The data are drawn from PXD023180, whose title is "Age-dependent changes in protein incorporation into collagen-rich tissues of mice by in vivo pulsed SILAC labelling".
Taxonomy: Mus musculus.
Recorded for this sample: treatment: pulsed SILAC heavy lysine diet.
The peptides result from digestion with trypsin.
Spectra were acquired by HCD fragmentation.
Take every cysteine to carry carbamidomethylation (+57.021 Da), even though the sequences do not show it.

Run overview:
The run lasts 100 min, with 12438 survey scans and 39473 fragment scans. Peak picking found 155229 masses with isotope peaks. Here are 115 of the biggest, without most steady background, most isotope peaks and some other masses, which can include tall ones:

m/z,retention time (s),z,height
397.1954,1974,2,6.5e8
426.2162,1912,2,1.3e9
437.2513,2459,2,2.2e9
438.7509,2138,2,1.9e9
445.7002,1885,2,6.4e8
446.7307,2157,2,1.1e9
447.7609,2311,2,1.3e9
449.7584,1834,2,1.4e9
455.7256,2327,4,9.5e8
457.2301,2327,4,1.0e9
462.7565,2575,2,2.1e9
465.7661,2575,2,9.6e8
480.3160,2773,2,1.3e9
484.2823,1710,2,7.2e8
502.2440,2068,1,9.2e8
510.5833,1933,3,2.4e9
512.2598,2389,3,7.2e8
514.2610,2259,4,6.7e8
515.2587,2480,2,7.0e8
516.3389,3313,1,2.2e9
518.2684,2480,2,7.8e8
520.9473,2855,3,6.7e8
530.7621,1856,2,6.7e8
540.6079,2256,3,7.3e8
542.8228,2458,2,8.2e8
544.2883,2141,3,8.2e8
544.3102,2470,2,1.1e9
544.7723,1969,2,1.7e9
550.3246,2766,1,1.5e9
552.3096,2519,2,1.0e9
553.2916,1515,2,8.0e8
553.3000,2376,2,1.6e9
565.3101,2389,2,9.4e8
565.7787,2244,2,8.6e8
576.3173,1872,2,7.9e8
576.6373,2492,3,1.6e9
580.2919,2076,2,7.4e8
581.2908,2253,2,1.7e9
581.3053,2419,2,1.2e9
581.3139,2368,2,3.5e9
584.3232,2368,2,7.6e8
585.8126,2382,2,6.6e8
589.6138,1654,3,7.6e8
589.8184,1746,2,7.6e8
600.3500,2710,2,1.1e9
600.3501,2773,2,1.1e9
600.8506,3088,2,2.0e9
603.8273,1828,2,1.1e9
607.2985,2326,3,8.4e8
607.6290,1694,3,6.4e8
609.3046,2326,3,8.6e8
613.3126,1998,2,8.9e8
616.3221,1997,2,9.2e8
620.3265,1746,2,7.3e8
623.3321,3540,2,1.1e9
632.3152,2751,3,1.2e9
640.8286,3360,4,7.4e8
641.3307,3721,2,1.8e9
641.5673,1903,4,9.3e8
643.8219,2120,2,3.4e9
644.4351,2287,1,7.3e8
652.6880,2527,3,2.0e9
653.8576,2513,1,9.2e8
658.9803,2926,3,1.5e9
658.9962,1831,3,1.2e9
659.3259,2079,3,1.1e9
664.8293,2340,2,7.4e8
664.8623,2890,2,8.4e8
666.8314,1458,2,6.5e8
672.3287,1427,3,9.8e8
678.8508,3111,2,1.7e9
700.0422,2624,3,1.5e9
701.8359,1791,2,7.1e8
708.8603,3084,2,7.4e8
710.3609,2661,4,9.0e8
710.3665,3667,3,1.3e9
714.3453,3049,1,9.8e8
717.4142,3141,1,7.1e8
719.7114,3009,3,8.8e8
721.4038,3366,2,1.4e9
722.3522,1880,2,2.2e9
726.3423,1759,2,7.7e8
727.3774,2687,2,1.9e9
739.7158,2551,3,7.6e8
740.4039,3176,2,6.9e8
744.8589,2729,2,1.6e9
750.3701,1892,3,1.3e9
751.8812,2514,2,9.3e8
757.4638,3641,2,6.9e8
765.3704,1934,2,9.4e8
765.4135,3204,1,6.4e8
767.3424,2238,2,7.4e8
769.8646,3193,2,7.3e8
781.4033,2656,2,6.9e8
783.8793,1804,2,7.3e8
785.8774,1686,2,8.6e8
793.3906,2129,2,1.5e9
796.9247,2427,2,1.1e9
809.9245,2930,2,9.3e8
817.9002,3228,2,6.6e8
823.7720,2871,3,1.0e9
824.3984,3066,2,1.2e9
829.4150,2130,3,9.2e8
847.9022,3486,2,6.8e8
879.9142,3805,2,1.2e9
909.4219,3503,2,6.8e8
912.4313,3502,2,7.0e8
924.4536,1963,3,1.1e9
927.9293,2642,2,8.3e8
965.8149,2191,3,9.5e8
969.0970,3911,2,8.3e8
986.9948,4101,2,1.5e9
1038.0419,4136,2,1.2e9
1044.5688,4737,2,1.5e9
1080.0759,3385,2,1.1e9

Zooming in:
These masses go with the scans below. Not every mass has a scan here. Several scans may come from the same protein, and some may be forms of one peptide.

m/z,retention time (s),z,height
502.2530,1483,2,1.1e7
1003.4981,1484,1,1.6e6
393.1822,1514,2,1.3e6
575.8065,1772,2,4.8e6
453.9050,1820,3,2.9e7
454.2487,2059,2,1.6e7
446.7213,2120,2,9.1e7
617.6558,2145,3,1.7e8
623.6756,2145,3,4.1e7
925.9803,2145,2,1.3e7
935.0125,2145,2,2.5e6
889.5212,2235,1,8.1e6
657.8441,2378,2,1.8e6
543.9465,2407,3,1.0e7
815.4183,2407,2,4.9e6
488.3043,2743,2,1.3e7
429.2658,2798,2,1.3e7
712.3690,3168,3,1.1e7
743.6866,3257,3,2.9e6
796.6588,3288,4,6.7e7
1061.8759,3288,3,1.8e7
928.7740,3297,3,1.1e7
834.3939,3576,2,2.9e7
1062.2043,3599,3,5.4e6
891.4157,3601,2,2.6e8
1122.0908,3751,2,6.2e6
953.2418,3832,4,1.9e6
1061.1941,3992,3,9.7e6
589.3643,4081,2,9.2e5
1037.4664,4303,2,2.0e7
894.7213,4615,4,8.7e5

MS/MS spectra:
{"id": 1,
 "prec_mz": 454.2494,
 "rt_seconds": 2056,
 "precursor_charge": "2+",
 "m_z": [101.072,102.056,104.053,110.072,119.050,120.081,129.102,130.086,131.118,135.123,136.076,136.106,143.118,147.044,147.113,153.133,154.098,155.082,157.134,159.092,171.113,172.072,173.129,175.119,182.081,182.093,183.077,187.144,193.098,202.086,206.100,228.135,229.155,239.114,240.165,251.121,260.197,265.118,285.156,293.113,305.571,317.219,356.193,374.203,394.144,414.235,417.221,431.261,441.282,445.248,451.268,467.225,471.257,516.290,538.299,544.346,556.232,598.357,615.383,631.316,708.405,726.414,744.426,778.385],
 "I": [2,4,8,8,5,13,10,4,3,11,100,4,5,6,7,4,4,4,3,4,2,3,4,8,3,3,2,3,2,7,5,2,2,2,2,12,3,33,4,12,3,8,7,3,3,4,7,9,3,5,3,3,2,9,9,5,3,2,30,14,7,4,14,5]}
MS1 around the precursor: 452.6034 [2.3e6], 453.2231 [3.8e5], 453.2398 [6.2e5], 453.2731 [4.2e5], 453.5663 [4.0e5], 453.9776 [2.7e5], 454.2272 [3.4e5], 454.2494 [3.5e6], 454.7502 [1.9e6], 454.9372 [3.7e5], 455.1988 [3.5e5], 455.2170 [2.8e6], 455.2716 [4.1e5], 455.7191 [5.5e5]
Explained peaks: 147.113 (y1) | 260.197 (y2) | 317.219 (y3) | 431.261 (y4) | 544.346 (y5) | 615.383 (y6) | 744.426 (y7) | 293.113 (b2) | 129.102 (y1-H2O) | 130.086 (y1-NH3) | 414.235 (y4-NH3) | 598.357 (y6-NH3) | 726.414 (y7-H2O) | 265.118 (a2) | 143.118 (int(GL-CO)) | 171.113 (int(GL)) | 172.072 (int(NG)) | 228.135 (int(LN)) | 285.156 (int(LNG)) | 356.193 (int(ALNG)) | 102.056 (imm. E) | 136.076 (imm. Y)
Possible sequences:
  YEALNGLK, 0.99

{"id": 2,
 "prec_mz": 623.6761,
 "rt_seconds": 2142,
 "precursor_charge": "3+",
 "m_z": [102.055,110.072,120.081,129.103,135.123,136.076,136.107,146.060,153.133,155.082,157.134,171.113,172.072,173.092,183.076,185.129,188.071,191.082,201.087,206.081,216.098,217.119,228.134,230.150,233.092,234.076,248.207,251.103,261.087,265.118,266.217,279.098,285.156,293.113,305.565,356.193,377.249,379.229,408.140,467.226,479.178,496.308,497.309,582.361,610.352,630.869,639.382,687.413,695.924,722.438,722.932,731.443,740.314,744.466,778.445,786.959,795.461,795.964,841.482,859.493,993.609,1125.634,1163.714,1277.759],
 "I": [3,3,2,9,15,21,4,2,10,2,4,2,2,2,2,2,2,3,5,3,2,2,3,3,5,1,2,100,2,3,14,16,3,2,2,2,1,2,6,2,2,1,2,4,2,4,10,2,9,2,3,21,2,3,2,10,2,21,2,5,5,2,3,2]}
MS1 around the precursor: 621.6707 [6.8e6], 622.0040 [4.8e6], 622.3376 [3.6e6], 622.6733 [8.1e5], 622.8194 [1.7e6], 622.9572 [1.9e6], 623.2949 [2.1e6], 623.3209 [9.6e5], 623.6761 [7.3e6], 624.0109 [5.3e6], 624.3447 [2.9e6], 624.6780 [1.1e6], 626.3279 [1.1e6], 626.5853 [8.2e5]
Explained peaks: 153.133 (y1) | 266.217 (y2) | 496.308 (y4) | 610.352 (y5) | 744.466 (y6) | 859.493 (y7) | 993.609 (y8) | 497.309 (y8 2+) | 1163.714 (y10) | 582.361 (y10 2+) | 1277.759 (y11) | 639.382 (y11 2+) | 695.924 (y12 2+) | 731.443 (y13 2+) | 795.964 (y14 2+) | 279.098 (b2) | 408.140 (b3) | 479.178 (b4) | 135.123 (y1-H2O) | 136.107 (y1-NH3) | 248.207 (y2-H2O) | 377.249 (y3-H2O) | 841.482 (y7-H2O) | 630.869 (y11-NH3 2+) | 687.413 (y12-NH3 2+) | 722.438 (y13-H2O 2+) | 722.932 (y13-NH3 2+) | 786.959 (y14-H2O 2+) | 261.087 (b2-H2O) | 251.103 (a2) | 157.134 (int(AL-CO)) | 171.113 (int(GL)) | 172.072 (int(NG)) | 173.092 (int(EA-CO)) | 183.076 (int(EA-H2O)) | 185.129 (int(AL)) | 201.087 (int(EA)) | 216.098 (int(NT)) | 228.134 (int(LN)) | 265.118 (int(YE-CO)) | 285.156 (int(LNG)) | 293.113 (int(YE)) | 356.193 (int(ALNG)) | 102.055 (imm. E) | 136.076 (imm. Y)
Possible sequences:
  DYEALNGLK[+6.0201]DK[+6.0201]NTELK[+6.0201], 0.99

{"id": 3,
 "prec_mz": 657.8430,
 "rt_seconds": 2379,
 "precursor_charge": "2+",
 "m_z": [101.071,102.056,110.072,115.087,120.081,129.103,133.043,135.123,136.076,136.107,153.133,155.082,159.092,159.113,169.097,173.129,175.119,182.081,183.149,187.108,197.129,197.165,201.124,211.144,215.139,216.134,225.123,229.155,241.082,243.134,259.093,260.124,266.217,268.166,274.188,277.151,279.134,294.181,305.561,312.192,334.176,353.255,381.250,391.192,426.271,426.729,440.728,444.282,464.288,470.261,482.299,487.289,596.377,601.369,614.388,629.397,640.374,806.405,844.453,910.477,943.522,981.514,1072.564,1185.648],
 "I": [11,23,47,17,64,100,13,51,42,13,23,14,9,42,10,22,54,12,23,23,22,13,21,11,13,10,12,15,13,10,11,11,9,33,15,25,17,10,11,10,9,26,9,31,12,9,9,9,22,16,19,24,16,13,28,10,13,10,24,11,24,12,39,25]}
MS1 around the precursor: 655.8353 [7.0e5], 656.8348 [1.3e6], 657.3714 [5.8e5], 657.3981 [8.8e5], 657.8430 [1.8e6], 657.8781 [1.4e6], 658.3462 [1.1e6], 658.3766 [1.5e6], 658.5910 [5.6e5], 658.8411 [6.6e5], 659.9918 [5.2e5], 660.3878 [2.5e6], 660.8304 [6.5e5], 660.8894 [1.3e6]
Explained peaks: 153.133 (y1) | 266.217 (y2) | 910.477 (y7) | 981.514 (y8) | 187.108 (b2) | 334.176 (b3) | 135.123 (y1-H2O) | 136.107 (y1-NH3) | 169.097 (b2-H2O) | 159.113 (a2) | 101.071 (imm. Q) | 102.056 (imm. E) | 120.081 (imm. F) | 133.043 (imm. C(cam))
Possible sequences:
  SVFACQEQVLK[+6.0201], 0.70

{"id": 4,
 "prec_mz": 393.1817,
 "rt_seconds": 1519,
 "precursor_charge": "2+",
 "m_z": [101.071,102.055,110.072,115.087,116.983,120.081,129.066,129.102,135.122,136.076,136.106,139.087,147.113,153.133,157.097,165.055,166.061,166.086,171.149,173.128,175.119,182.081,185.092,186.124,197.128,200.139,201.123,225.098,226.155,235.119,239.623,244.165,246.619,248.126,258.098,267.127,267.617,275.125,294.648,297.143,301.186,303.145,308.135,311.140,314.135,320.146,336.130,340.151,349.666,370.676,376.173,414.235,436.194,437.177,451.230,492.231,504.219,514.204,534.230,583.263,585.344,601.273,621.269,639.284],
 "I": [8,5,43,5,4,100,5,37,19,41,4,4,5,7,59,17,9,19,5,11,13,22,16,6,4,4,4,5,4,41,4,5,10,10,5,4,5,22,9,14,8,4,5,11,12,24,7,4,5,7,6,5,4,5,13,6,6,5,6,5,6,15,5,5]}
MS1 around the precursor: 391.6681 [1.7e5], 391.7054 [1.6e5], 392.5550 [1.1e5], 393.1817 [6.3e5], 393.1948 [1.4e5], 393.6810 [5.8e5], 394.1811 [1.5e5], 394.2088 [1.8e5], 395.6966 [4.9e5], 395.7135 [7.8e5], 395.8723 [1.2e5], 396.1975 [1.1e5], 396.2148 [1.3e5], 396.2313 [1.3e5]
Explained peaks: 166.086 (y1) | 504.219 (y4) | 601.273 (y5) | 349.666 (y6 2+) | 185.092 (b2) | 583.263 (y5-H2O) | 157.097 (a2) | 436.194 (int(PHSN)) | 110.072 (imm. H) | 120.081 (imm. F)
Possible sequences:
  SPPHSNF, 0.65

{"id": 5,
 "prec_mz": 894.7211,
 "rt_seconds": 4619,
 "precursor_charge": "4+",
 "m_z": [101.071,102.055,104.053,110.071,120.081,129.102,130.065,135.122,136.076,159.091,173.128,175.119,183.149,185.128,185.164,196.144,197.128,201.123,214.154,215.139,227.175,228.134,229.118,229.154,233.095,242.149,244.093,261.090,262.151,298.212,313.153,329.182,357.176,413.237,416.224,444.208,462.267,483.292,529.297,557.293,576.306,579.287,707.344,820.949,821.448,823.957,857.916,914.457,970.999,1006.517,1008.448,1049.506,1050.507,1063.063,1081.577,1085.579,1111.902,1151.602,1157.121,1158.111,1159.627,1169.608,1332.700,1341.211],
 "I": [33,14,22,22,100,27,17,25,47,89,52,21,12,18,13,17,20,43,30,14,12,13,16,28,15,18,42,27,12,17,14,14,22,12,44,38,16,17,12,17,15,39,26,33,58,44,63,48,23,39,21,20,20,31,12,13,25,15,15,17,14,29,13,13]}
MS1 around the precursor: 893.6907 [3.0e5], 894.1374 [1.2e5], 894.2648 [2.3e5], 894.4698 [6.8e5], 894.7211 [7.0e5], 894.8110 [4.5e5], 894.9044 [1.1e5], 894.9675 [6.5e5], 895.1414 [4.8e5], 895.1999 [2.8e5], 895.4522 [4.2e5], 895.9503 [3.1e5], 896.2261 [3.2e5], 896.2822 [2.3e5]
Explained peaks: 175.119 (y1) | 262.151 (y2) | 416.224 (y4) | 579.287 (y5) | 707.344 (y6) | 1008.448 (y8) | 242.149 (b2) | 1341.211 (b22 2+) | 1332.700 (b22-NH3 2+) | 101.071 (a1) | 214.154 (a2) | 329.182 (int(IQS)) | 120.081 (imm. F) | 136.076 (imm. Y) | 159.091 (imm. W)
Possible sequences:
  QIFIQSVIRFLRQYNFDGLNLDWQYPGSR isolated at M+2, 0.85

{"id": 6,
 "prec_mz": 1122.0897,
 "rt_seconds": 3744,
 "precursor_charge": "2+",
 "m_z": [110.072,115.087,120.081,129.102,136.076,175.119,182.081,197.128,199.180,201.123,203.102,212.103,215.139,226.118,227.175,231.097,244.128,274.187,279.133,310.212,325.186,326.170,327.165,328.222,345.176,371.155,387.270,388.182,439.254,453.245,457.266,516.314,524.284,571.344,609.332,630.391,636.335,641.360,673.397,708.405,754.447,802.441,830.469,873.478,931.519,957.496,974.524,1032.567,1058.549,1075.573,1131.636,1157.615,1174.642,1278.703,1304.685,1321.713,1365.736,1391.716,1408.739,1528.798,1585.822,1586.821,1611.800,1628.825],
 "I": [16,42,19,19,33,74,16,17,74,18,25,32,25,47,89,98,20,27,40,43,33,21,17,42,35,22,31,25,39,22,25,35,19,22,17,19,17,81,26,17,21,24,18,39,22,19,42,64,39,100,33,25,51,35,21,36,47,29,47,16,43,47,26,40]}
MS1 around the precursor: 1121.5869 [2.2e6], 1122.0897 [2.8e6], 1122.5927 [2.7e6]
Explained peaks: 175.119 (y1) | 274.187 (y2) | 387.270 (y3) | 516.314 (y4) | 673.397 (y5) | 802.441 (y6) | 873.478 (y7) | 974.524 (y8) | 1075.573 (y9) | 227.175 (b2) | 328.222 (b3) | 457.266 (b4) | 957.496 (y8-NH3) | 1058.549 (y9-NH3) | 310.212 (b3-H2O) | 439.254 (b4-H2O) | 199.180 (a2) | 120.081 (imm. F) | 136.076 (imm. Y)
Possible sequences:
  ILTERGYSFTTTAER[+0.9840]EIVR, 0.85

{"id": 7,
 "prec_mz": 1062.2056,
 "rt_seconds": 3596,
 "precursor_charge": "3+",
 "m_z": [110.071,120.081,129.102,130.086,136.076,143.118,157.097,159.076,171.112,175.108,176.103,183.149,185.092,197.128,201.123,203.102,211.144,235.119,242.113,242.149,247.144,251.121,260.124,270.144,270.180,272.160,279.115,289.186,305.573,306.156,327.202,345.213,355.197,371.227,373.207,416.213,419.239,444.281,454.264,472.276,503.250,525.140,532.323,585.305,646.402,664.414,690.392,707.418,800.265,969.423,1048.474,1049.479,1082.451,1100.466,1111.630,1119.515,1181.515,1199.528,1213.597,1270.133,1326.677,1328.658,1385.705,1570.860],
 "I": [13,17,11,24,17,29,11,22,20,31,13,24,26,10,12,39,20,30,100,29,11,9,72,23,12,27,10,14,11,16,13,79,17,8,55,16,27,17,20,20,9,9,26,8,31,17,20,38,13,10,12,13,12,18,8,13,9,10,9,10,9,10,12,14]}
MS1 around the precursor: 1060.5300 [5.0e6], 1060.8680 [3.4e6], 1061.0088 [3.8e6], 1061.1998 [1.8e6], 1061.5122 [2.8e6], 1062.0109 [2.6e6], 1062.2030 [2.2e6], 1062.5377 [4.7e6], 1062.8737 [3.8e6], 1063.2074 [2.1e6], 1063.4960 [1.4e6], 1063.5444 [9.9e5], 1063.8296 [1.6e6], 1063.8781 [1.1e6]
Explained peaks: 176.103 (y1) | 289.186 (y2) | 707.418 (y6) | 1111.630 (y10) | 203.102 (b2) | 260.124 (b3) | 373.207 (b4) | 472.276 (b5) | 159.076 (y1-NH3) | 272.160 (y2-NH3) | 690.392 (y6-NH3) | 185.092 (b2-H2O) | 242.113 (b3-H2O) | 355.197 (b4-H2O) | 454.264 (b5-H2O) | 585.305 (b6-H2O) | 175.108 (a2) | 345.213 (a4) | 444.281 (a5) | 129.102 (int(GV-CO)) | 143.118 (int(GI-CO)) | 157.097 (int(GV)) | 171.112 (int(GI)) | 183.149 (int(PI-CO)) | 197.128 (int(VP)) | 201.123 (int(VT)) | 211.144 (int(PI)) | 235.119 (int(PH)) | 270.180 (int(GIV)) | 306.156 (int(PHA)) | 371.227 (int(TGIV)) | 419.239 (int(ALPH)) | 503.250 (int(PIYE)) | 532.323 (int(PHAIL)) | 110.071 (imm. H) | 136.076 (imm. Y)
Possible sequences:
  TTGIVMDSGDGVTHTVPIYEGYALPHAILR[+0.9840], 0.40

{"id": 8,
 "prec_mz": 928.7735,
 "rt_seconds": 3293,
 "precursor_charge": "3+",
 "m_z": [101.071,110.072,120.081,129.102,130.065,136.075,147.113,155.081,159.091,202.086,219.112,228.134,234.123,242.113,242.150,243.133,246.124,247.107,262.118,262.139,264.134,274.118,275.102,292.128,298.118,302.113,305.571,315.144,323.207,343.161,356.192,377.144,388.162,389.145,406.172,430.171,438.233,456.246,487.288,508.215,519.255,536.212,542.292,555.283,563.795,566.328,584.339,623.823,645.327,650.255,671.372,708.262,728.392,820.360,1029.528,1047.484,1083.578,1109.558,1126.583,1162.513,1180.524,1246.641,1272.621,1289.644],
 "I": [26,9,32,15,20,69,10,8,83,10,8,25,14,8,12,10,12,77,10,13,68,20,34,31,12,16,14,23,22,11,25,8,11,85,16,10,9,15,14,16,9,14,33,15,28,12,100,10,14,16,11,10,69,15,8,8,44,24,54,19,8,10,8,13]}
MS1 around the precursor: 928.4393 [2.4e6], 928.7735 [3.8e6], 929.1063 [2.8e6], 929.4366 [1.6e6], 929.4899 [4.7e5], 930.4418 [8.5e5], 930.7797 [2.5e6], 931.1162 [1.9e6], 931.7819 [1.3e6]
Explained peaks: 147.113 (y1) | 262.139 (y2) | 487.288 (y4) | 584.339 (y5) | 671.372 (y6) | 728.392 (y7) | 1029.528 (y18 2+) | 292.128 (b2) | 406.172 (b3) | 1180.524 (b10) | 129.102 (y1-H2O) | 566.328 (y5-H2O) | 274.118 (b2-H2O) | 275.102 (b2-NH3) | 388.162 (b3-H2O) | 389.145 (b3-NH3) | 536.212 (b4-NH3) | 650.255 (b5-H2O) | 708.262 (b6-NH3) | 820.360 (b7-H2O) | 1047.484 (b9-H2O) | 1162.513 (b10-H2O) | 101.071 (a1) | 264.134 (a2) | 155.081 (int(PG)) | 228.134 (int(LN)) | 234.123 (int(NF-CO)) | 242.113 (int(PGS)) | 262.118 (int(NF)) | 302.113 (int(DW)) | 315.144 (int(WQ)) | 323.207 (int(PPK)) | 343.161 (int(NLD)) | 377.144 (int(NFD)) | 430.171 (int(DWQ)) | 438.233 (int(PPKD)) | 456.246 (int(LNLD)) | 120.081 (imm. F) | 136.075 (imm. Y) | 159.091 (imm. W)
Possible sequences:
  QYNFDGLNLDWQYPGSRGSPPKDK isolated at M+2, 0.55
  QYNFDGLNLDWQ[+0.9840]YPGSRGSPPKDK isolated at M+1, 0.30
The extra dalton could be deamidation or an isotope peak.

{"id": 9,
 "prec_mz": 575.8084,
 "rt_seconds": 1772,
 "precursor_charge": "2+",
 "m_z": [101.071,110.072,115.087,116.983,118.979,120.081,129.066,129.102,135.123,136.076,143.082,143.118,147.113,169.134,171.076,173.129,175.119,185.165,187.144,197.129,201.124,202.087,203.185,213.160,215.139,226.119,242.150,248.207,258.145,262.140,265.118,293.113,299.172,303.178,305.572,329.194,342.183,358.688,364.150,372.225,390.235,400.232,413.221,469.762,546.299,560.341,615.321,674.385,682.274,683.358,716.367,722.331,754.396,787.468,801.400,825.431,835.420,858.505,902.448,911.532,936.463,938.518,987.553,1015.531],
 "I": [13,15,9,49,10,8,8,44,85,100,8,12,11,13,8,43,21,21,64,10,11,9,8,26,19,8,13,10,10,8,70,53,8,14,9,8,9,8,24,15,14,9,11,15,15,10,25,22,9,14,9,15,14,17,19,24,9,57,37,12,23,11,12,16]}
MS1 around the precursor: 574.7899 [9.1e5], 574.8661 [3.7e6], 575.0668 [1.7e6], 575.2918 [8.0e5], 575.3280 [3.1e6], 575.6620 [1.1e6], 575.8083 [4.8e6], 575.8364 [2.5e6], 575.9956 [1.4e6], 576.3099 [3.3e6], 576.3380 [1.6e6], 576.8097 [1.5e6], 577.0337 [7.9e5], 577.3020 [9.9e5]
Compared with scan 1, the neutral mass is about 243.12 Da heavier. Recurring here: scan 1's b2 and y1. Moved by the same mass: that scan's y3 to 560.341 (y5 here), y4 to 674.385 (y6 here), y5 to 787.468 (y7 here), y6 to 858.505 (y8 here), y7 to 987.553 (y9 here).
Explained peaks: 147.113 (y1) | 262.140 (y2) | 390.235 (y3) | 560.341 (y5) | 674.385 (y6) | 787.468 (y7) | 858.505 (y8) | 987.553 (y9) | 293.113 (b2) | 364.150 (b3) | 129.102 (y1-H2O) | 372.225 (y3-H2O) | 265.118 (a2) | 299.172 (int(ALN)) | 136.076 (imm. Y)
Possible sequences:
  YEALNGLKDK, 0.99

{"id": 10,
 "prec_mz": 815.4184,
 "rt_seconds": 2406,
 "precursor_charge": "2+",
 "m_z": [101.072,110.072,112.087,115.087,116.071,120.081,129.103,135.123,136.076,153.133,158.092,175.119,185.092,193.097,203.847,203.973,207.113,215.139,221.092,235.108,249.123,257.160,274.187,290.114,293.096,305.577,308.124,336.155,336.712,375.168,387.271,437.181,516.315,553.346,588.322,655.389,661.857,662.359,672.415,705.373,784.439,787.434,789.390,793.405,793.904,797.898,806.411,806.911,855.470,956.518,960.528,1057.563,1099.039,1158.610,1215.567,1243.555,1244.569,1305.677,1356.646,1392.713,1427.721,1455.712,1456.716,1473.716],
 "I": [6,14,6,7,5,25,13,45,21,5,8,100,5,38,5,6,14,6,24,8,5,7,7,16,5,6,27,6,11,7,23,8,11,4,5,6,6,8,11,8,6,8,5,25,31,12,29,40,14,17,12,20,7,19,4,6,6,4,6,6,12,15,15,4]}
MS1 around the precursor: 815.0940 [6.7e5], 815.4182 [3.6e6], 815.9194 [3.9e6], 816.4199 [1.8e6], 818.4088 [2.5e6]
Compared with scan 6, the neutral mass is about 613.34 Da lighter. The peaks in common include that scan's y1, y2, y3 and y4.
Explained peaks: 175.119 (y1) | 274.187 (y2) | 387.271 (y3) | 516.315 (y4) | 672.415 (y5) | 588.322 (y10 2+) | 661.857 (y11 2+) | 705.373 (y12 2+) | 221.092 (b2) | 308.124 (b3) | 1243.555 (b11) | 1356.646 (b12) | 1455.712 (b13) | 158.092 (y1-NH3) | 257.160 (y2-NH3) | 655.389 (y5-NH3) | 855.470 (y7-NH3) | 956.518 (y8-NH3) | 1057.563 (y9-NH3) | 1158.610 (y10-NH3) | 1305.677 (y11-NH3) | 1392.713 (y12-NH3) | 290.114 (b3-H2O) | 437.181 (b4-H2O) | 193.097 (a2) | 1215.567 (a11) | 1427.721 (a13) | 806.411 (p-H2O 2+) | 207.113 (int(SF-CO)) | 235.108 (int(SF)) | 249.123 (int(FT)) | 336.155 (int(SFT)) | 112.087 (imm. R-NH3) | 120.081 (imm. F) | 136.076 (imm. Y) | 662.359 (y11 2+ isotope) | 806.911 (p-H2O 2+ isotope) | 1244.569 (b11 isotope) | 1456.716 (b13 isotope)
Possible sequences:
  GYSFTTTAEREIVR, 0.99

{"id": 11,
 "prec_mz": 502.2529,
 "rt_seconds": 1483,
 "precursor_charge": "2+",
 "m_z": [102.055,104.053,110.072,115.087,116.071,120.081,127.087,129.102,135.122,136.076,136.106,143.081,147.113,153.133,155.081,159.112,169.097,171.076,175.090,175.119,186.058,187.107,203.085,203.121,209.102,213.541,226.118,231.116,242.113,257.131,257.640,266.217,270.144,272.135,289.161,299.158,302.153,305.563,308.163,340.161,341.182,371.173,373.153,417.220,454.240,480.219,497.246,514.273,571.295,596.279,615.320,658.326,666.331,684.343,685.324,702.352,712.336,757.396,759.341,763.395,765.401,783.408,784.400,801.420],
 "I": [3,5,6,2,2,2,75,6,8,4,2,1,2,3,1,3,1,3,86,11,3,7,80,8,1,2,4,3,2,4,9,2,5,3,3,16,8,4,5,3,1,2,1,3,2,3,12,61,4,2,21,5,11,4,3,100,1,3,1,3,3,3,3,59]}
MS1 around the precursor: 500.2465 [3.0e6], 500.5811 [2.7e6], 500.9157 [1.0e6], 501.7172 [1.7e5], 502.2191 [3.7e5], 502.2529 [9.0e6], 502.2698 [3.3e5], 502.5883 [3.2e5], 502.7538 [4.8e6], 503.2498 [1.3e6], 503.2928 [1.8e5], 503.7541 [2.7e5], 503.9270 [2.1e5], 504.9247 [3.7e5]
Explained peaks: 175.119 (y1) | 289.161 (y2) | 417.220 (y3) | 514.273 (y4) | 257.640 (y4 2+) | 615.320 (y5) | 308.163 (y5 2+) | 702.352 (y6) | 801.420 (y7) | 203.085 (b2) | 302.153 (b3) | 272.135 (y2-NH3) | 497.246 (y4-NH3) | 299.158 (y5-H2O 2+) | 684.343 (y6-H2O) | 685.324 (y6-NH3) | 783.408 (y7-H2O) | 784.400 (y7-NH3) | 371.173 (b4-H2O) | 175.090 (a2) | 159.112 (int(VS-CO)) | 169.097 (int(VS-H2O)) | 187.107 (int(VS)) | 203.121 (int(MV-CO)) | 226.118 (int(PQ)) | 231.116 (int(MV)) | 340.161 (int(PQN)) | 104.053 (imm. M)
Possible sequences:
  AMVSTPQNR, 0.99

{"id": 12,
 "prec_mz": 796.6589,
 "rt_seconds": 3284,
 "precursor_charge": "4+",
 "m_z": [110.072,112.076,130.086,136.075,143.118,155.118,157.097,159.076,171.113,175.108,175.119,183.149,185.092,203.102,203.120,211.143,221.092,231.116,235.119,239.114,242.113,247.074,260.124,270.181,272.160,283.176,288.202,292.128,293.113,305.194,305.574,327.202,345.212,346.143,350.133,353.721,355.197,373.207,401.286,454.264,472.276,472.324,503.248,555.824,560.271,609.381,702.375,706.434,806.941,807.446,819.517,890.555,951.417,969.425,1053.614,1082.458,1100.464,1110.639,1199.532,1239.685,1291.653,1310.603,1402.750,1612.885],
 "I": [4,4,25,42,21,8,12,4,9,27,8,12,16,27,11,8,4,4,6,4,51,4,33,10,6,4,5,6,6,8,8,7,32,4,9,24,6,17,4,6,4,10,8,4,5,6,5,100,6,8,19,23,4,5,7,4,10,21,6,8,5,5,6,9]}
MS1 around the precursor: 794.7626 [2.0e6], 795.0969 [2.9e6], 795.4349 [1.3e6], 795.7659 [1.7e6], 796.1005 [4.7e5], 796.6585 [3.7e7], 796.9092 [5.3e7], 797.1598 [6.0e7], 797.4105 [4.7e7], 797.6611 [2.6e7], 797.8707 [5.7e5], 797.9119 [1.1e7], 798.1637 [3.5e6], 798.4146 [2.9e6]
Explained peaks: 175.119 (y1) | 288.202 (y2) | 401.286 (y3) | 472.324 (y4) | 609.381 (y5) | 305.194 (y5 2+) | 706.434 (y6) | 353.721 (y6 2+) | 819.517 (y7) | 890.555 (y8) | 1053.614 (y9) | 1110.639 (y10) | 555.824 (y10 2+) | 1239.685 (y11) | 1402.750 (y12) | 1612.885 (y14) | 806.941 (y14 2+) | 203.102 (b2) | 260.124 (b3) | 373.207 (b4) | 472.276 (b5) | 185.092 (b2-H2O) | 242.113 (b3-H2O) | 355.197 (b4-H2O) | 454.264 (b5-H2O) | 175.108 (a2) | 345.212 (a4) | 143.118 (int(GI-CO)) | 157.097 (int(GV)) | 159.076 (int(TG)) | 171.113 (int(GI)) | 183.149 (int(PI-CO)) | 203.120 (int(VM-CO)) | 211.143 (int(PI)) | 221.092 (int(GY)) | 231.116 (int(VM)) | 235.119 (int(PH)) | 239.114 (int(TH)) | 247.074 (int(MD)) | 270.181 (int(GIV)) | 272.160 (int(TGI)) | 292.128 (int(GYA)) | 293.113 (int(YE)) | 346.143 (int(VMD)) | 350.133 (int(YEG)) | 503.248 (int(PIYE)) | 560.271 (int(PIYEG)) | 110.072 (imm. H) | 136.075 (imm. Y) | 807.446 (y14 2+ isotope)
Possible sequences:
  TTGIVMDSGDGVTHTVPIYEGYALPHAILR, 0.99

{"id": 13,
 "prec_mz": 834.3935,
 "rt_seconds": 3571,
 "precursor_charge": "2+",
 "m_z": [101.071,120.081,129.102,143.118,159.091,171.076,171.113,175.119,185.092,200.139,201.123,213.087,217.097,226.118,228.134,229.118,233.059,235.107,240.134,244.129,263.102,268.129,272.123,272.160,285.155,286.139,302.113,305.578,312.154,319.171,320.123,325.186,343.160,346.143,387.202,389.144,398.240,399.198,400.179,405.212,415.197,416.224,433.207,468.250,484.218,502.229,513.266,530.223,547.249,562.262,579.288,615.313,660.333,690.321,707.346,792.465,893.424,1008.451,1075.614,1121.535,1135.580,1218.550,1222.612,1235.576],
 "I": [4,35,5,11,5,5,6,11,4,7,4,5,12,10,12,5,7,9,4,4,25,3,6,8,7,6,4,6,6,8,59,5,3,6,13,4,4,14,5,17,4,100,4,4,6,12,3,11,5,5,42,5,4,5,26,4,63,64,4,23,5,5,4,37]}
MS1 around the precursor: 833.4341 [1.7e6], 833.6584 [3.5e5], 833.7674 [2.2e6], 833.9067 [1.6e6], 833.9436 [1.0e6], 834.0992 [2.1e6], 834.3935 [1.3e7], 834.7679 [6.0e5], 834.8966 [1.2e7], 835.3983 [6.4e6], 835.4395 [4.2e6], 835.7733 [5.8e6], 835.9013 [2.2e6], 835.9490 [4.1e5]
Explained peaks: 175.119 (y1) | 319.171 (y3) | 416.224 (y4) | 579.288 (y5) | 707.346 (y6) | 893.424 (y7) | 1008.451 (y8) | 1121.535 (y9) | 1235.576 (y10) | 263.102 (b2) | 320.123 (b3) | 433.207 (b4) | 547.249 (b5) | 660.333 (b6) | 399.198 (y4-NH3) | 562.262 (y5-NH3) | 690.321 (y6-NH3) | 1218.550 (y10-NH3) | 302.113 (b3-H2O) | 415.197 (b4-H2O) | 530.223 (b5-NH3) | 235.107 (a2) | 405.212 (a4) | 143.118 (int(GL-CO)) | 171.113 (int(GL)) | 200.139 (int(LN-CO)) | 201.123 (int(LD-CO)) | 228.134 (int(LN)) | 229.118 (int(LD)) | 285.155 (int(GLN)) | 286.139 (int(DGL)) | 343.160 (int(NLD)) | 398.240 (int(GLNL)) | 400.179 (int(DGLN)) | 101.071 (imm. Q) | 120.081 (imm. F) | 159.091 (imm. W)
Possible sequences:
  FDGLNLDWQYPGSR, 0.99

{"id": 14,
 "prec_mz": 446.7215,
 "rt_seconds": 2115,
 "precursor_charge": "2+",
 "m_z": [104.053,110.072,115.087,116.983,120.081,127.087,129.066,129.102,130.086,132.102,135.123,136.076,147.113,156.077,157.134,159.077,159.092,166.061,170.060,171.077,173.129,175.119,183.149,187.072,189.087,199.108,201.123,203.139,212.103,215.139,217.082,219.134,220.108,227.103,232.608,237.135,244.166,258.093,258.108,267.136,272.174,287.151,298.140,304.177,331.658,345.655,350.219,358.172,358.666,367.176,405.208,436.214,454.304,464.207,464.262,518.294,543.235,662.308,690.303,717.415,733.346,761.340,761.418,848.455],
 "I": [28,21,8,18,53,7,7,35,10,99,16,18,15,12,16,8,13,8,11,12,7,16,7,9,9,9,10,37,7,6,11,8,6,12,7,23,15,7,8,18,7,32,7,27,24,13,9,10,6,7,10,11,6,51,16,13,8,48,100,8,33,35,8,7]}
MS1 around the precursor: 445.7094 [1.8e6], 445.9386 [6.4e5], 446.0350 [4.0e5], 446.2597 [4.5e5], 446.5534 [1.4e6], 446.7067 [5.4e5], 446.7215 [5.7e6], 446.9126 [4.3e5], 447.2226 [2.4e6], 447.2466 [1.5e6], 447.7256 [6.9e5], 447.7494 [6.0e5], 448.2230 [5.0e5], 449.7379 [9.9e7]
Explained peaks: 132.102 (y1) | 203.139 (y2) | 304.177 (b2) | 464.207 (b3) | 690.303 (b5) | 345.655 (b5 2+) | 761.340 (b6) | 287.151 (b2-NH3) | 436.214 (a3) | 662.308 (a5) | 733.346 (a6) | 199.108 (int(PE-CO)) | 227.103 (int(PE)) | 258.093 (int(CP)) | 298.140 (int(PEA)) | 543.235 (int(RCPE)) | 120.081 (imm. F)
Possible sequences:
  FRCPEAL, 0.40
  FRCPEAI, 0.40
The I/L forms fit the peaks equally well.

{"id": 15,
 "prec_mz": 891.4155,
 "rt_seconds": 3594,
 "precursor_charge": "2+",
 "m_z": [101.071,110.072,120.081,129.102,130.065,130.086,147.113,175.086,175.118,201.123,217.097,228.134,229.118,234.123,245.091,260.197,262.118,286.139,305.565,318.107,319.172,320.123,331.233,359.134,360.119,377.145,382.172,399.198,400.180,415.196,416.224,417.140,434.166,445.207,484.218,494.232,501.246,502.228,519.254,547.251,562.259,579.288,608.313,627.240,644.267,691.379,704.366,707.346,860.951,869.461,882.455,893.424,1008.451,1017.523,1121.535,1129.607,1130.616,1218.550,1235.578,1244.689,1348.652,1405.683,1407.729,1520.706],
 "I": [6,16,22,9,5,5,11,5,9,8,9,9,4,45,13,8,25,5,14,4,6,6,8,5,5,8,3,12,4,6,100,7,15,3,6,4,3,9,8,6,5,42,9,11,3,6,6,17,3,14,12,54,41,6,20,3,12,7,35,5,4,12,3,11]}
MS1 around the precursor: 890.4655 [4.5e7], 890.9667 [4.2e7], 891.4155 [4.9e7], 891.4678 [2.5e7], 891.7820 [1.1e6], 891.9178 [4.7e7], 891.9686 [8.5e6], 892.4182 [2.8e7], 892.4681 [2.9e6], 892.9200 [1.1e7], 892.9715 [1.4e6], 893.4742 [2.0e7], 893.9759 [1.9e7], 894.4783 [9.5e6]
Compared with scan 13, this peptide measures about 114.04 Da heavier. The peaks in common include scan 13's y3, y4, y5, y6, y7, y8, y9 and y10. Moved by the same mass: scan 13's b2 to 377.145 (b3 here), b3 to 434.166 (b4 here), b4 to 547.251 (b5 here).
Explained peaks: 175.118 (y1) | 319.172 (y3) | 416.224 (y4) | 579.288 (y5) | 707.346 (y6) | 893.424 (y7) | 1008.451 (y8) | 1121.535 (y9) | 1235.578 (y10) | 1348.652 (y11) | 1405.683 (y12) | 262.118 (b2) | 377.145 (b3) | 434.166 (b4) | 547.251 (b5) | 399.198 (y4-NH3) | 562.259 (y5-NH3) | 1218.550 (y10-NH3) | 245.091 (b2-NH3) | 359.134 (b3-H2O) | 360.119 (b3-NH3) | 417.140 (b4-NH3) | 644.267 (b6-NH3) | 234.123 (a2) | 519.254 (a5) | 201.123 (int(LD-CO)) | 228.134 (int(LN)) | 229.118 (int(LD)) | 286.139 (int(DGL)) | 320.123 (int(FDG)) | 400.180 (int(DGLN)) | 415.196 (int(LDW)) | 101.071 (imm. Q) | 120.081 (imm. F)
Possible sequences:
  NFDGLNLDWQYPGSR, 0.99

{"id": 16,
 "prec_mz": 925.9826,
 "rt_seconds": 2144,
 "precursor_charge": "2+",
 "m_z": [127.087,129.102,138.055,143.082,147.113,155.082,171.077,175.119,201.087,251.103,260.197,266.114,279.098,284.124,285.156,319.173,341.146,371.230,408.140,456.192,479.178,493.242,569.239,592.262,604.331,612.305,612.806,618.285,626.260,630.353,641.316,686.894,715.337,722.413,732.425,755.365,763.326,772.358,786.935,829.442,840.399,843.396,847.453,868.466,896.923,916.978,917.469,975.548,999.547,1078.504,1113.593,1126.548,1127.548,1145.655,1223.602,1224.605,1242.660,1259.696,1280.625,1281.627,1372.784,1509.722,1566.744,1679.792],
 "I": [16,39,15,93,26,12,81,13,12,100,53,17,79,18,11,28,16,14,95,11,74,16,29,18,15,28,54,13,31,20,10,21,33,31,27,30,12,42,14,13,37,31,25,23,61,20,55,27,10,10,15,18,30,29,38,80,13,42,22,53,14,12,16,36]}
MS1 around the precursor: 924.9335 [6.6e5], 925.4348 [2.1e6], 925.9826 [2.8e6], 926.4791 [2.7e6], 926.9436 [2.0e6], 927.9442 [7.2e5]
Against scan 2, this peptide measures about 18.06 Da lighter. Shared peaks include scan 2's b2, b3 and b4. Moved by the same mass, divided by the ion's charge: that scan's y8 to 975.548, y10 to 1145.655, y11 to 1259.696, y11 2+ to 630.353, y12 2+ to 686.894.
Explained peaks: 147.113 (y1) | 260.197 (y2) | 604.331 (y5) | 732.425 (y6) | 847.453 (y7) | 975.548 (y8) | 1145.655 (y10) | 1259.696 (y11) | 630.353 (y11 2+) | 1372.784 (y12) | 686.894 (y12 2+) | 722.413 (y13 2+) | 786.935 (y14 2+) | 868.466 (y15 2+) | 279.098 (b2) | 408.140 (b3) | 479.178 (b4) | 592.262 (b5) | 763.326 (b7) | 129.102 (y1-H2O) | 371.230 (y3-H2O) | 829.442 (y7-H2O) | 1242.660 (y11-NH3) | 251.103 (a2) | 916.978 (p-H2O 2+) | 917.469 (p-NH3 2+) | 201.087 (int(EA)) | 285.156 (int(LNG))
Possible sequences:
  DYEALNGLKDKNTELK, 0.99

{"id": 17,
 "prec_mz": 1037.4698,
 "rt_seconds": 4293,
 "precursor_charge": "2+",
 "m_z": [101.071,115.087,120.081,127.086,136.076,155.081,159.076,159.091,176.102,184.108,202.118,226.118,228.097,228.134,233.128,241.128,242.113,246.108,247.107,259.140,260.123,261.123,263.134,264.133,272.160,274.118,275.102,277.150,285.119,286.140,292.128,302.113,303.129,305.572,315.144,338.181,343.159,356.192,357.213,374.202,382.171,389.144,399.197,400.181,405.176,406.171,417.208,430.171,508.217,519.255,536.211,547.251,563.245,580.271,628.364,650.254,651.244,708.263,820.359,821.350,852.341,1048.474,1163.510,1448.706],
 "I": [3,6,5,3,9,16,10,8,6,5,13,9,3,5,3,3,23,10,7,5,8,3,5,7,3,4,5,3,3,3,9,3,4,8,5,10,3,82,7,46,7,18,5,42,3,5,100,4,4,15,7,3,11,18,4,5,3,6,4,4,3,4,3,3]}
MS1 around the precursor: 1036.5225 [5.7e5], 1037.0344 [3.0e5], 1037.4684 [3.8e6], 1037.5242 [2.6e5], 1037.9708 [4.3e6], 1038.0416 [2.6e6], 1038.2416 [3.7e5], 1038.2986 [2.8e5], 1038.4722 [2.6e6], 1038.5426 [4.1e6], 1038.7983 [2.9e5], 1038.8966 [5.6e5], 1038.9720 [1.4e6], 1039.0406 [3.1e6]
Explained peaks: 176.102 (y1) | 263.134 (y2) | 417.208 (y4) | 580.271 (y5) | 292.128 (b2) | 406.171 (b3) | 159.076 (y1-NH3) | 246.108 (y2-NH3) | 303.129 (y3-NH3) | 399.197 (y4-H2O) | 400.181 (y4-NH3) | 563.245 (y5-NH3) | 274.118 (b2-H2O) | 275.102 (b2-NH3) | 389.144 (b3-NH3) | 536.211 (b4-NH3) | 650.254 (b5-H2O) | 651.244 (b5-NH3) | 708.263 (b6-NH3) | 820.359 (b7-H2O) | 821.350 (b7-NH3) | 1048.474 (b9-NH3) | 101.071 (a1) | 264.133 (a2) | 127.086 (int(PG-CO)) | 155.081 (int(PG)) | 228.134 (int(LN)) | 233.128 (int(YP-CO)) | 242.113 (int(PGS)) | 261.123 (int(YP)) | 286.140 (int(DGL)) | 302.113 (int(DW)) | 315.144 (int(WQ)) | 343.159 (int(NLD)) | 405.176 (int(YPGS)) | 430.171 (int(DWQ)) | 120.081 (imm. F) | 136.076 (imm. Y) | 159.091 (imm. W)
Possible sequences:
  QYNFDGLNLDWQYPGSR[+0.9840], 0.40

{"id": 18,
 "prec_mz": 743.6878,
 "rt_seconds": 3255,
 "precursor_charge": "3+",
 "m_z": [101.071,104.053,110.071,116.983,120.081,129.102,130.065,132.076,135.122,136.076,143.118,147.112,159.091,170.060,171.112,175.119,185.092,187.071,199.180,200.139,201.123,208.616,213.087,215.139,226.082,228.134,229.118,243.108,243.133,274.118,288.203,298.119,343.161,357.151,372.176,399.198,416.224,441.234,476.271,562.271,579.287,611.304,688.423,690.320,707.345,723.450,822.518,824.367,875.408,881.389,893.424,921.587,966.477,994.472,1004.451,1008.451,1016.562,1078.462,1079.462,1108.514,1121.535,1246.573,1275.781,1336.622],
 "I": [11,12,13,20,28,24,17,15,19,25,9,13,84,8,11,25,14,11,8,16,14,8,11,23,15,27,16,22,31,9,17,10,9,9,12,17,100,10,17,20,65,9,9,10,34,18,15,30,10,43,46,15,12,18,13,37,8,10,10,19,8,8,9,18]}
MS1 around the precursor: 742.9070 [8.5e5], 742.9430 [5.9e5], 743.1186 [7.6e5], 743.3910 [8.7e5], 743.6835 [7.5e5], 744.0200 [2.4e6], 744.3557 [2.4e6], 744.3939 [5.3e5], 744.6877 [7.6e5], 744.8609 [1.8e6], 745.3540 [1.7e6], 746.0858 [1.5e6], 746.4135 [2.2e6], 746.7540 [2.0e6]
Against scan 15, this peptide measures about 447.23 Da heavier. Shared peaks include that scan's y1, y4, y5, y6, y7, y8 and y9. Shifted by that mass: scan 15's b3 to 824.367 (b6 here), b4 to 881.389 (b7 here), b5 to 994.472 (b8 here).
Explained peaks: 175.119 (y1) | 416.224 (y4) | 208.616 (y4 2+) | 579.287 (y5) | 707.345 (y6) | 893.424 (y7) | 1008.451 (y8) | 1121.535 (y9) | 562.271 (b4) | 824.367 (b6) | 881.389 (b7) | 994.472 (b8) | 1108.514 (b9) | 611.304 (b10 2+) | 1336.622 (b11) | 399.198 (y4-NH3) | 690.320 (y6-NH3) | 875.408 (y7-H2O) | 966.477 (a8) | 143.118 (int(GL-CO)) | 171.112 (int(GL)) | 200.139 (int(LN-CO)) | 201.123 (int(LD-CO)) | 228.134 (int(LN)) | 229.118 (int(LD)) | 343.161 (int(NLD)) | 101.071 (imm. Q) | 120.081 (imm. F) | 136.076 (imm. Y) | 159.091 (imm. W)
Possible sequences:
  RQYNFDGLNLDWQYPGSR, 0.99

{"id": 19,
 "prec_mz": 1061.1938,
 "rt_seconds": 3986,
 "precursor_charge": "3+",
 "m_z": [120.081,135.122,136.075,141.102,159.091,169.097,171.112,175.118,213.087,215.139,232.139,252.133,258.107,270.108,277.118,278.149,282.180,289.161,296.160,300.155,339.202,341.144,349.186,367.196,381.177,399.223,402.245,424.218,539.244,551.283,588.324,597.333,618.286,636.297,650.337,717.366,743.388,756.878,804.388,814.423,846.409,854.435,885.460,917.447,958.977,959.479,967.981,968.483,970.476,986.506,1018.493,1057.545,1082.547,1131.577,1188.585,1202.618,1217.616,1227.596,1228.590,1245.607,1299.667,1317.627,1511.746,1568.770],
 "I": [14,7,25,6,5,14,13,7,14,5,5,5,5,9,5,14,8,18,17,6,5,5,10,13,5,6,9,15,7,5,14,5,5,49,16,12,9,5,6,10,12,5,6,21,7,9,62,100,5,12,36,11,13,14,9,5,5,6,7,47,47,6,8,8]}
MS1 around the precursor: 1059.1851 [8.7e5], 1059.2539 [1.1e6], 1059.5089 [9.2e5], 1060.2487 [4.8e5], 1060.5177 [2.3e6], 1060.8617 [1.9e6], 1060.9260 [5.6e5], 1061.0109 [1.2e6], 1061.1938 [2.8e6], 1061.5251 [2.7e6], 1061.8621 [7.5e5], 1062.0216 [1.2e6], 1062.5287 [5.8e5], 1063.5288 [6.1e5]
Explained peaks: 743.388 (y7) | 814.423 (y8) | 885.460 (y9) | 986.506 (y10) | 1057.545 (y11) | 1188.585 (y12) | 1317.627 (y13) | 135.122 (y1-H2O) | 300.155 (int(ALD)) | 399.223 (int(VALD)) | 120.081 (imm. F) | 136.075 (imm. Y)
Possible sequences:
  DIK[+6.0201]EK[+6.0201]LCYVALDFEQEMATAASSSSLEK[+6.0201], 0.90

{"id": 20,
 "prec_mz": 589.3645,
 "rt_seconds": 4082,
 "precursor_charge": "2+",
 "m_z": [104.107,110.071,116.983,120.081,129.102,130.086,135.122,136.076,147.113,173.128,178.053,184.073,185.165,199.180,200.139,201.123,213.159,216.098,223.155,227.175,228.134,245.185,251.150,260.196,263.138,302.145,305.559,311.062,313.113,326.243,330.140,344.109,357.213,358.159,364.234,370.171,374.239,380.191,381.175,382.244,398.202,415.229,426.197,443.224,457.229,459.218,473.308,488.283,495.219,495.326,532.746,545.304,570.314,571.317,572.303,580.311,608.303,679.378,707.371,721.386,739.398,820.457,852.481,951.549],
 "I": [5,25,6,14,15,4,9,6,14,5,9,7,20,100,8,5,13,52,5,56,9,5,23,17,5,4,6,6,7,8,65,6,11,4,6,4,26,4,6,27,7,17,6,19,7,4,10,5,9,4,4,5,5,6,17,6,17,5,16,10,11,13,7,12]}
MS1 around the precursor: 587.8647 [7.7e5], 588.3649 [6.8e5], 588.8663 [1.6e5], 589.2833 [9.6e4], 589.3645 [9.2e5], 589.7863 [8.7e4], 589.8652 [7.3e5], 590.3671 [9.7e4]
Explained peaks: 245.185 (y2) | 382.244 (y3) | 495.326 (y4) | 739.398 (y6) | 852.481 (y7) | 951.549 (y8) | 227.175 (b2) | 326.243 (b3) | 364.234 (y3-H2O) | 721.386 (y6-H2O) | 199.180 (a2) | 358.159 (int(LDE)) | 380.191 (int(EIH)) | 457.229 (int(VLDE)) | 495.219 (int(DEIH)) | 110.071 (imm. H)
Possible sequences:
  LIVLDEIHLL, 0.99

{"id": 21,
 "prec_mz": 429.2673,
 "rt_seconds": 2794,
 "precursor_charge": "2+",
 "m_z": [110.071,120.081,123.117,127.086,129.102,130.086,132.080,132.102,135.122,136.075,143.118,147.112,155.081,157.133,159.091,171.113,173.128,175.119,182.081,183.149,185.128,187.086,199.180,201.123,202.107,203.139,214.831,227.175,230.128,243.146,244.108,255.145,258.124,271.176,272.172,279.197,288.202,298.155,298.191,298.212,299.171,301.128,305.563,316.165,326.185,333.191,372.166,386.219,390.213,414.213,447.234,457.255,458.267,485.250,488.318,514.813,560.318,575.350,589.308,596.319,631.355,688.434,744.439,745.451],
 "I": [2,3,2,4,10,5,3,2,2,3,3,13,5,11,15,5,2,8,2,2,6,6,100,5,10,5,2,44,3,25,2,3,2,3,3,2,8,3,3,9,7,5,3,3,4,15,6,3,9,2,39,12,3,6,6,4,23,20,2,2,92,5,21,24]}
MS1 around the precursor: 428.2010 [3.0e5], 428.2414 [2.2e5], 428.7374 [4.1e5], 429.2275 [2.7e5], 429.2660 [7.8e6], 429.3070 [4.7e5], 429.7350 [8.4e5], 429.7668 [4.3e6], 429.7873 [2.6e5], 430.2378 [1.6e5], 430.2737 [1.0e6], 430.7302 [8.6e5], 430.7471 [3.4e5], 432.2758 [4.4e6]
Explained peaks: 147.112 (y1) | 333.191 (y2) | 390.213 (y3) | 447.234 (y4) | 560.318 (y5) | 631.355 (y6) | 744.439 (y7) | 227.175 (b2) | 298.212 (b3) | 129.102 (y1-H2O) | 130.086 (y1-NH3) | 316.165 (y2-NH3) | 199.180 (a2) | 143.118 (int(IG-CO)) | 157.133 (int(LA-CO)) | 171.113 (int(IG)) | 185.128 (int(LA)) | 244.108 (int(GW)) | 299.171 (int(AIGG)) | 301.128 (int(GGW)) | 414.213 (int(IGGW)) | 159.091 (imm. W)
Possible sequences:
  LLAIGGWK, 0.99

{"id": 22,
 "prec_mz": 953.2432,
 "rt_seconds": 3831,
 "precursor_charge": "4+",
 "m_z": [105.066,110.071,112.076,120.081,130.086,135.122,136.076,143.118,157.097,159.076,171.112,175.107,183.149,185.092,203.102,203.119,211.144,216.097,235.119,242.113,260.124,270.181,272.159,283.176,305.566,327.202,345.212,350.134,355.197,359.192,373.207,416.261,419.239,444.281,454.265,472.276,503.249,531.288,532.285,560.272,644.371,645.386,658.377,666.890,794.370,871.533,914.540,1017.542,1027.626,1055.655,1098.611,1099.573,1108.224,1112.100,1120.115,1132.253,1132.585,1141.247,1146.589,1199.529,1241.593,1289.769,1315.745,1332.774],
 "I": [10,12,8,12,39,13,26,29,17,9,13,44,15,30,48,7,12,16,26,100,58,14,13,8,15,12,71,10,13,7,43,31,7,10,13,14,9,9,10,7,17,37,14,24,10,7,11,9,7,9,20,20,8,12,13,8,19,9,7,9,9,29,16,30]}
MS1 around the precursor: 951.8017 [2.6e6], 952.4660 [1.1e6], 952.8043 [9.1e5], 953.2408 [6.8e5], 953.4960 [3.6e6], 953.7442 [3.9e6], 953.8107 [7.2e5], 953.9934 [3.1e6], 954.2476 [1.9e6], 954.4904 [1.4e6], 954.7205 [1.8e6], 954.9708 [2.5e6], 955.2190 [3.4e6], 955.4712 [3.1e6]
Explained peaks: 416.261 (y4) | 531.288 (y5) | 644.371 (y6) | 914.540 (y8) | 1027.626 (y9) | 1332.774 (y12) | 666.890 (y12 2+) | 1120.115 (y20 2+) | 1146.589 (y32 3+) | 203.102 (b2) | 260.124 (b3) | 373.207 (b4) | 472.276 (b5) | 1315.745 (y12-NH3) | 658.377 (y12-NH3 2+) | 185.092 (b2-H2O) | 242.113 (b3-H2O) | 355.197 (b4-H2O) | 454.265 (b5-H2O) | 175.107 (a2) | 345.212 (a4) | 444.281 (a5) | 143.118 (int(GI-CO)) | 157.097 (int(GV)) | 159.076 (int(TG)) | 171.112 (int(GI)) | 183.149 (int(PI-CO)) | 211.144 (int(PI)) | 235.119 (int(PH)) | 270.181 (int(GIV)) | 272.159 (int(TGI)) | 350.134 (int(YEG)) | 419.239 (int(ALPH)) | 503.249 (int(PIYE)) | 560.272 (int(PIYEG)) | 110.071 (imm. H) | 136.076 (imm. Y)
Possible sequences:
  TTGIVMDSGDGVTHTVPIYEGYALPHAILR[+0.9840]LDLAGR, 0.40

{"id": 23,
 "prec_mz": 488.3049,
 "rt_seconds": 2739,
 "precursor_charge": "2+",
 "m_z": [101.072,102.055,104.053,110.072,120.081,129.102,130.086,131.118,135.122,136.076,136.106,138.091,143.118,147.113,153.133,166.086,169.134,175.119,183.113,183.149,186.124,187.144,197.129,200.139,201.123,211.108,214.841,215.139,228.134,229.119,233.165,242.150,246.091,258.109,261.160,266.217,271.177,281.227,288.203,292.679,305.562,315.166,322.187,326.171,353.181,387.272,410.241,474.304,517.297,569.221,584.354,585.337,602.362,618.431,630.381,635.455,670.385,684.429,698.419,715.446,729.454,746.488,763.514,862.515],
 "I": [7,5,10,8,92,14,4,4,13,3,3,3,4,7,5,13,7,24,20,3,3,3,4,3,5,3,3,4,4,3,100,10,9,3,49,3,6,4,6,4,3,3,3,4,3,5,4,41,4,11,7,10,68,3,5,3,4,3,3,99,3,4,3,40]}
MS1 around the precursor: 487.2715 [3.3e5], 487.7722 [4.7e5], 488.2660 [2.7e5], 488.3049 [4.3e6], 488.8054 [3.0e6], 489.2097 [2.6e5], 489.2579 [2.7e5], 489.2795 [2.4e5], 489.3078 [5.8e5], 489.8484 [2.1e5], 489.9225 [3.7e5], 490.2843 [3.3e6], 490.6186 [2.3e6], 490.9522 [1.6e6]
Explained peaks: 175.119 (y1) | 288.203 (y2) | 387.272 (y3) | 474.304 (y4) | 602.362 (y5) | 715.446 (y6) | 862.515 (y7) | 261.160 (b2) | 271.177 (y2-NH3) | 584.354 (y5-H2O) | 585.337 (y5-NH3) | 292.679 (y5-H2O 2+) | 698.419 (y6-NH3) | 233.165 (a2) | 242.150 (int(IQ)) | 315.166 (int(QSV)) | 101.072 (imm. Q) | 120.081 (imm. F)
Possible sequences:
  IFIQSVIR, 0.99

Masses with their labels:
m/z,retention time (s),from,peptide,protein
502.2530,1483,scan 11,AMVSTPQNR,Chil3
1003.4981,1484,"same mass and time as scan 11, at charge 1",AMVSTPQNR,Chil3
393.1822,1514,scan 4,SPPHSNF (uncertain),"Itgam, if the peptide is right"
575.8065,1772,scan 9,YEALNGLKDK,Chil3
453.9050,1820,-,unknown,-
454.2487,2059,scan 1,YEALNGLK,Chil3 (or a close relative)
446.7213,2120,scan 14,FRCPEAL (only a guess),"Actb (or a close relative), if the peptide is right"
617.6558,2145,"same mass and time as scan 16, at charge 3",DYEALNGLKDKNTELK,Chil3
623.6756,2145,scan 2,DYEALNGLK[+6.0201]DK[+6.0201]NTELK[+6.0201],Chil3
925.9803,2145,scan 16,DYEALNGLKDKNTELK,Chil3
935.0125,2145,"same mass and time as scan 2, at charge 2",DYEALNGLK[+6.0201]DK[+6.0201]NTELK[+6.0201],Chil3
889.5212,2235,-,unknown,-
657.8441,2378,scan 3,SVFACQEQVLK[+6.0201] (uncertain),"Itgam, if the peptide is right"
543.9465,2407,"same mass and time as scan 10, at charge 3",GYSFTTTAEREIVR,Actb (or a close relative)
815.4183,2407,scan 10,GYSFTTTAEREIVR,Actb (or a close relative)
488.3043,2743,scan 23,IFIQSVIR,Chil3
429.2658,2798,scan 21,LLAIGGWK,Chil3 (or a close relative)
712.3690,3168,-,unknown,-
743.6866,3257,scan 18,RQYNFDGLNLDWQYPGSR,Chil3 (or a close relative)
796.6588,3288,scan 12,TTGIVMDSGDGVTHTVPIYEGYALPHAILR,Actb (or a close relative)
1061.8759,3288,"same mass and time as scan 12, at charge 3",TTGIVMDSGDGVTHTVPIYEGYALPHAILR,Actb (or a close relative)
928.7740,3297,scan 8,QYNFDGLNLDWQYPGSRGSPPKDK isolated at M+2 (uncertain),Chil3 (or a close relative)
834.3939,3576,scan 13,FDGLNLDWQYPGSR,Chil3 (or a close relative)
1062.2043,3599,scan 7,TTGIVMDSGDGVTHTVPIYEGYALPHAILR[+0.9840] (only a guess),"Actb (or a close relative), if the peptide is right"
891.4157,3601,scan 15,NFDGLNLDWQYPGSR,Chil3 (or a close relative)
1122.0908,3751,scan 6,ILTERGYSFTTTAER[+0.9840]EIVR,Actb (or a close relative)
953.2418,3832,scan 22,TTGIVMDSGDGVTHTVPIYEGYALPHAILR[+0.9840]LDLAGR (only a guess),"Actb (or a close relative), if the peptide is right"
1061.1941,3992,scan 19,DIK[+6.0201]EK[+6.0201]LCYVALDFEQEMATAASSSSLEK[+6.0201],Actb (or a close relative)
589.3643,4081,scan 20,LIVLDEIHLL,Snrnp200
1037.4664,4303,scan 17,QYNFDGLNLDWQYPGSR[+0.9840] (only a guess),"Chil3 (or a close relative), if the peptide is right"
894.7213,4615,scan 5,QIFIQSVIRFLRQYNFDGLNLDWQYPGSR isolated at M+2,Chil3

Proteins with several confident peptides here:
- Scans 1, 2, 5, 8, 9, 11, 13, 15, 16, 18, 21 and 23: 11 peptides of Chitinase-like protein 3 (Chil3, O35744). These scans cover residues 76-91, 93-100 and 108-152 of its 398 residues. 6 of the peptides could also come from a close relative. Scan 17 may belong here too.
- Scans 6, 10, 12 and 19: 4 peptides of Actin, cytoplasmic 1 (Actb, P60710). These scans cover residues 148-177 and 192-238 of its 375 residues. Each could also come from a close relative. Scans 7, 14 and 22 may belong here too.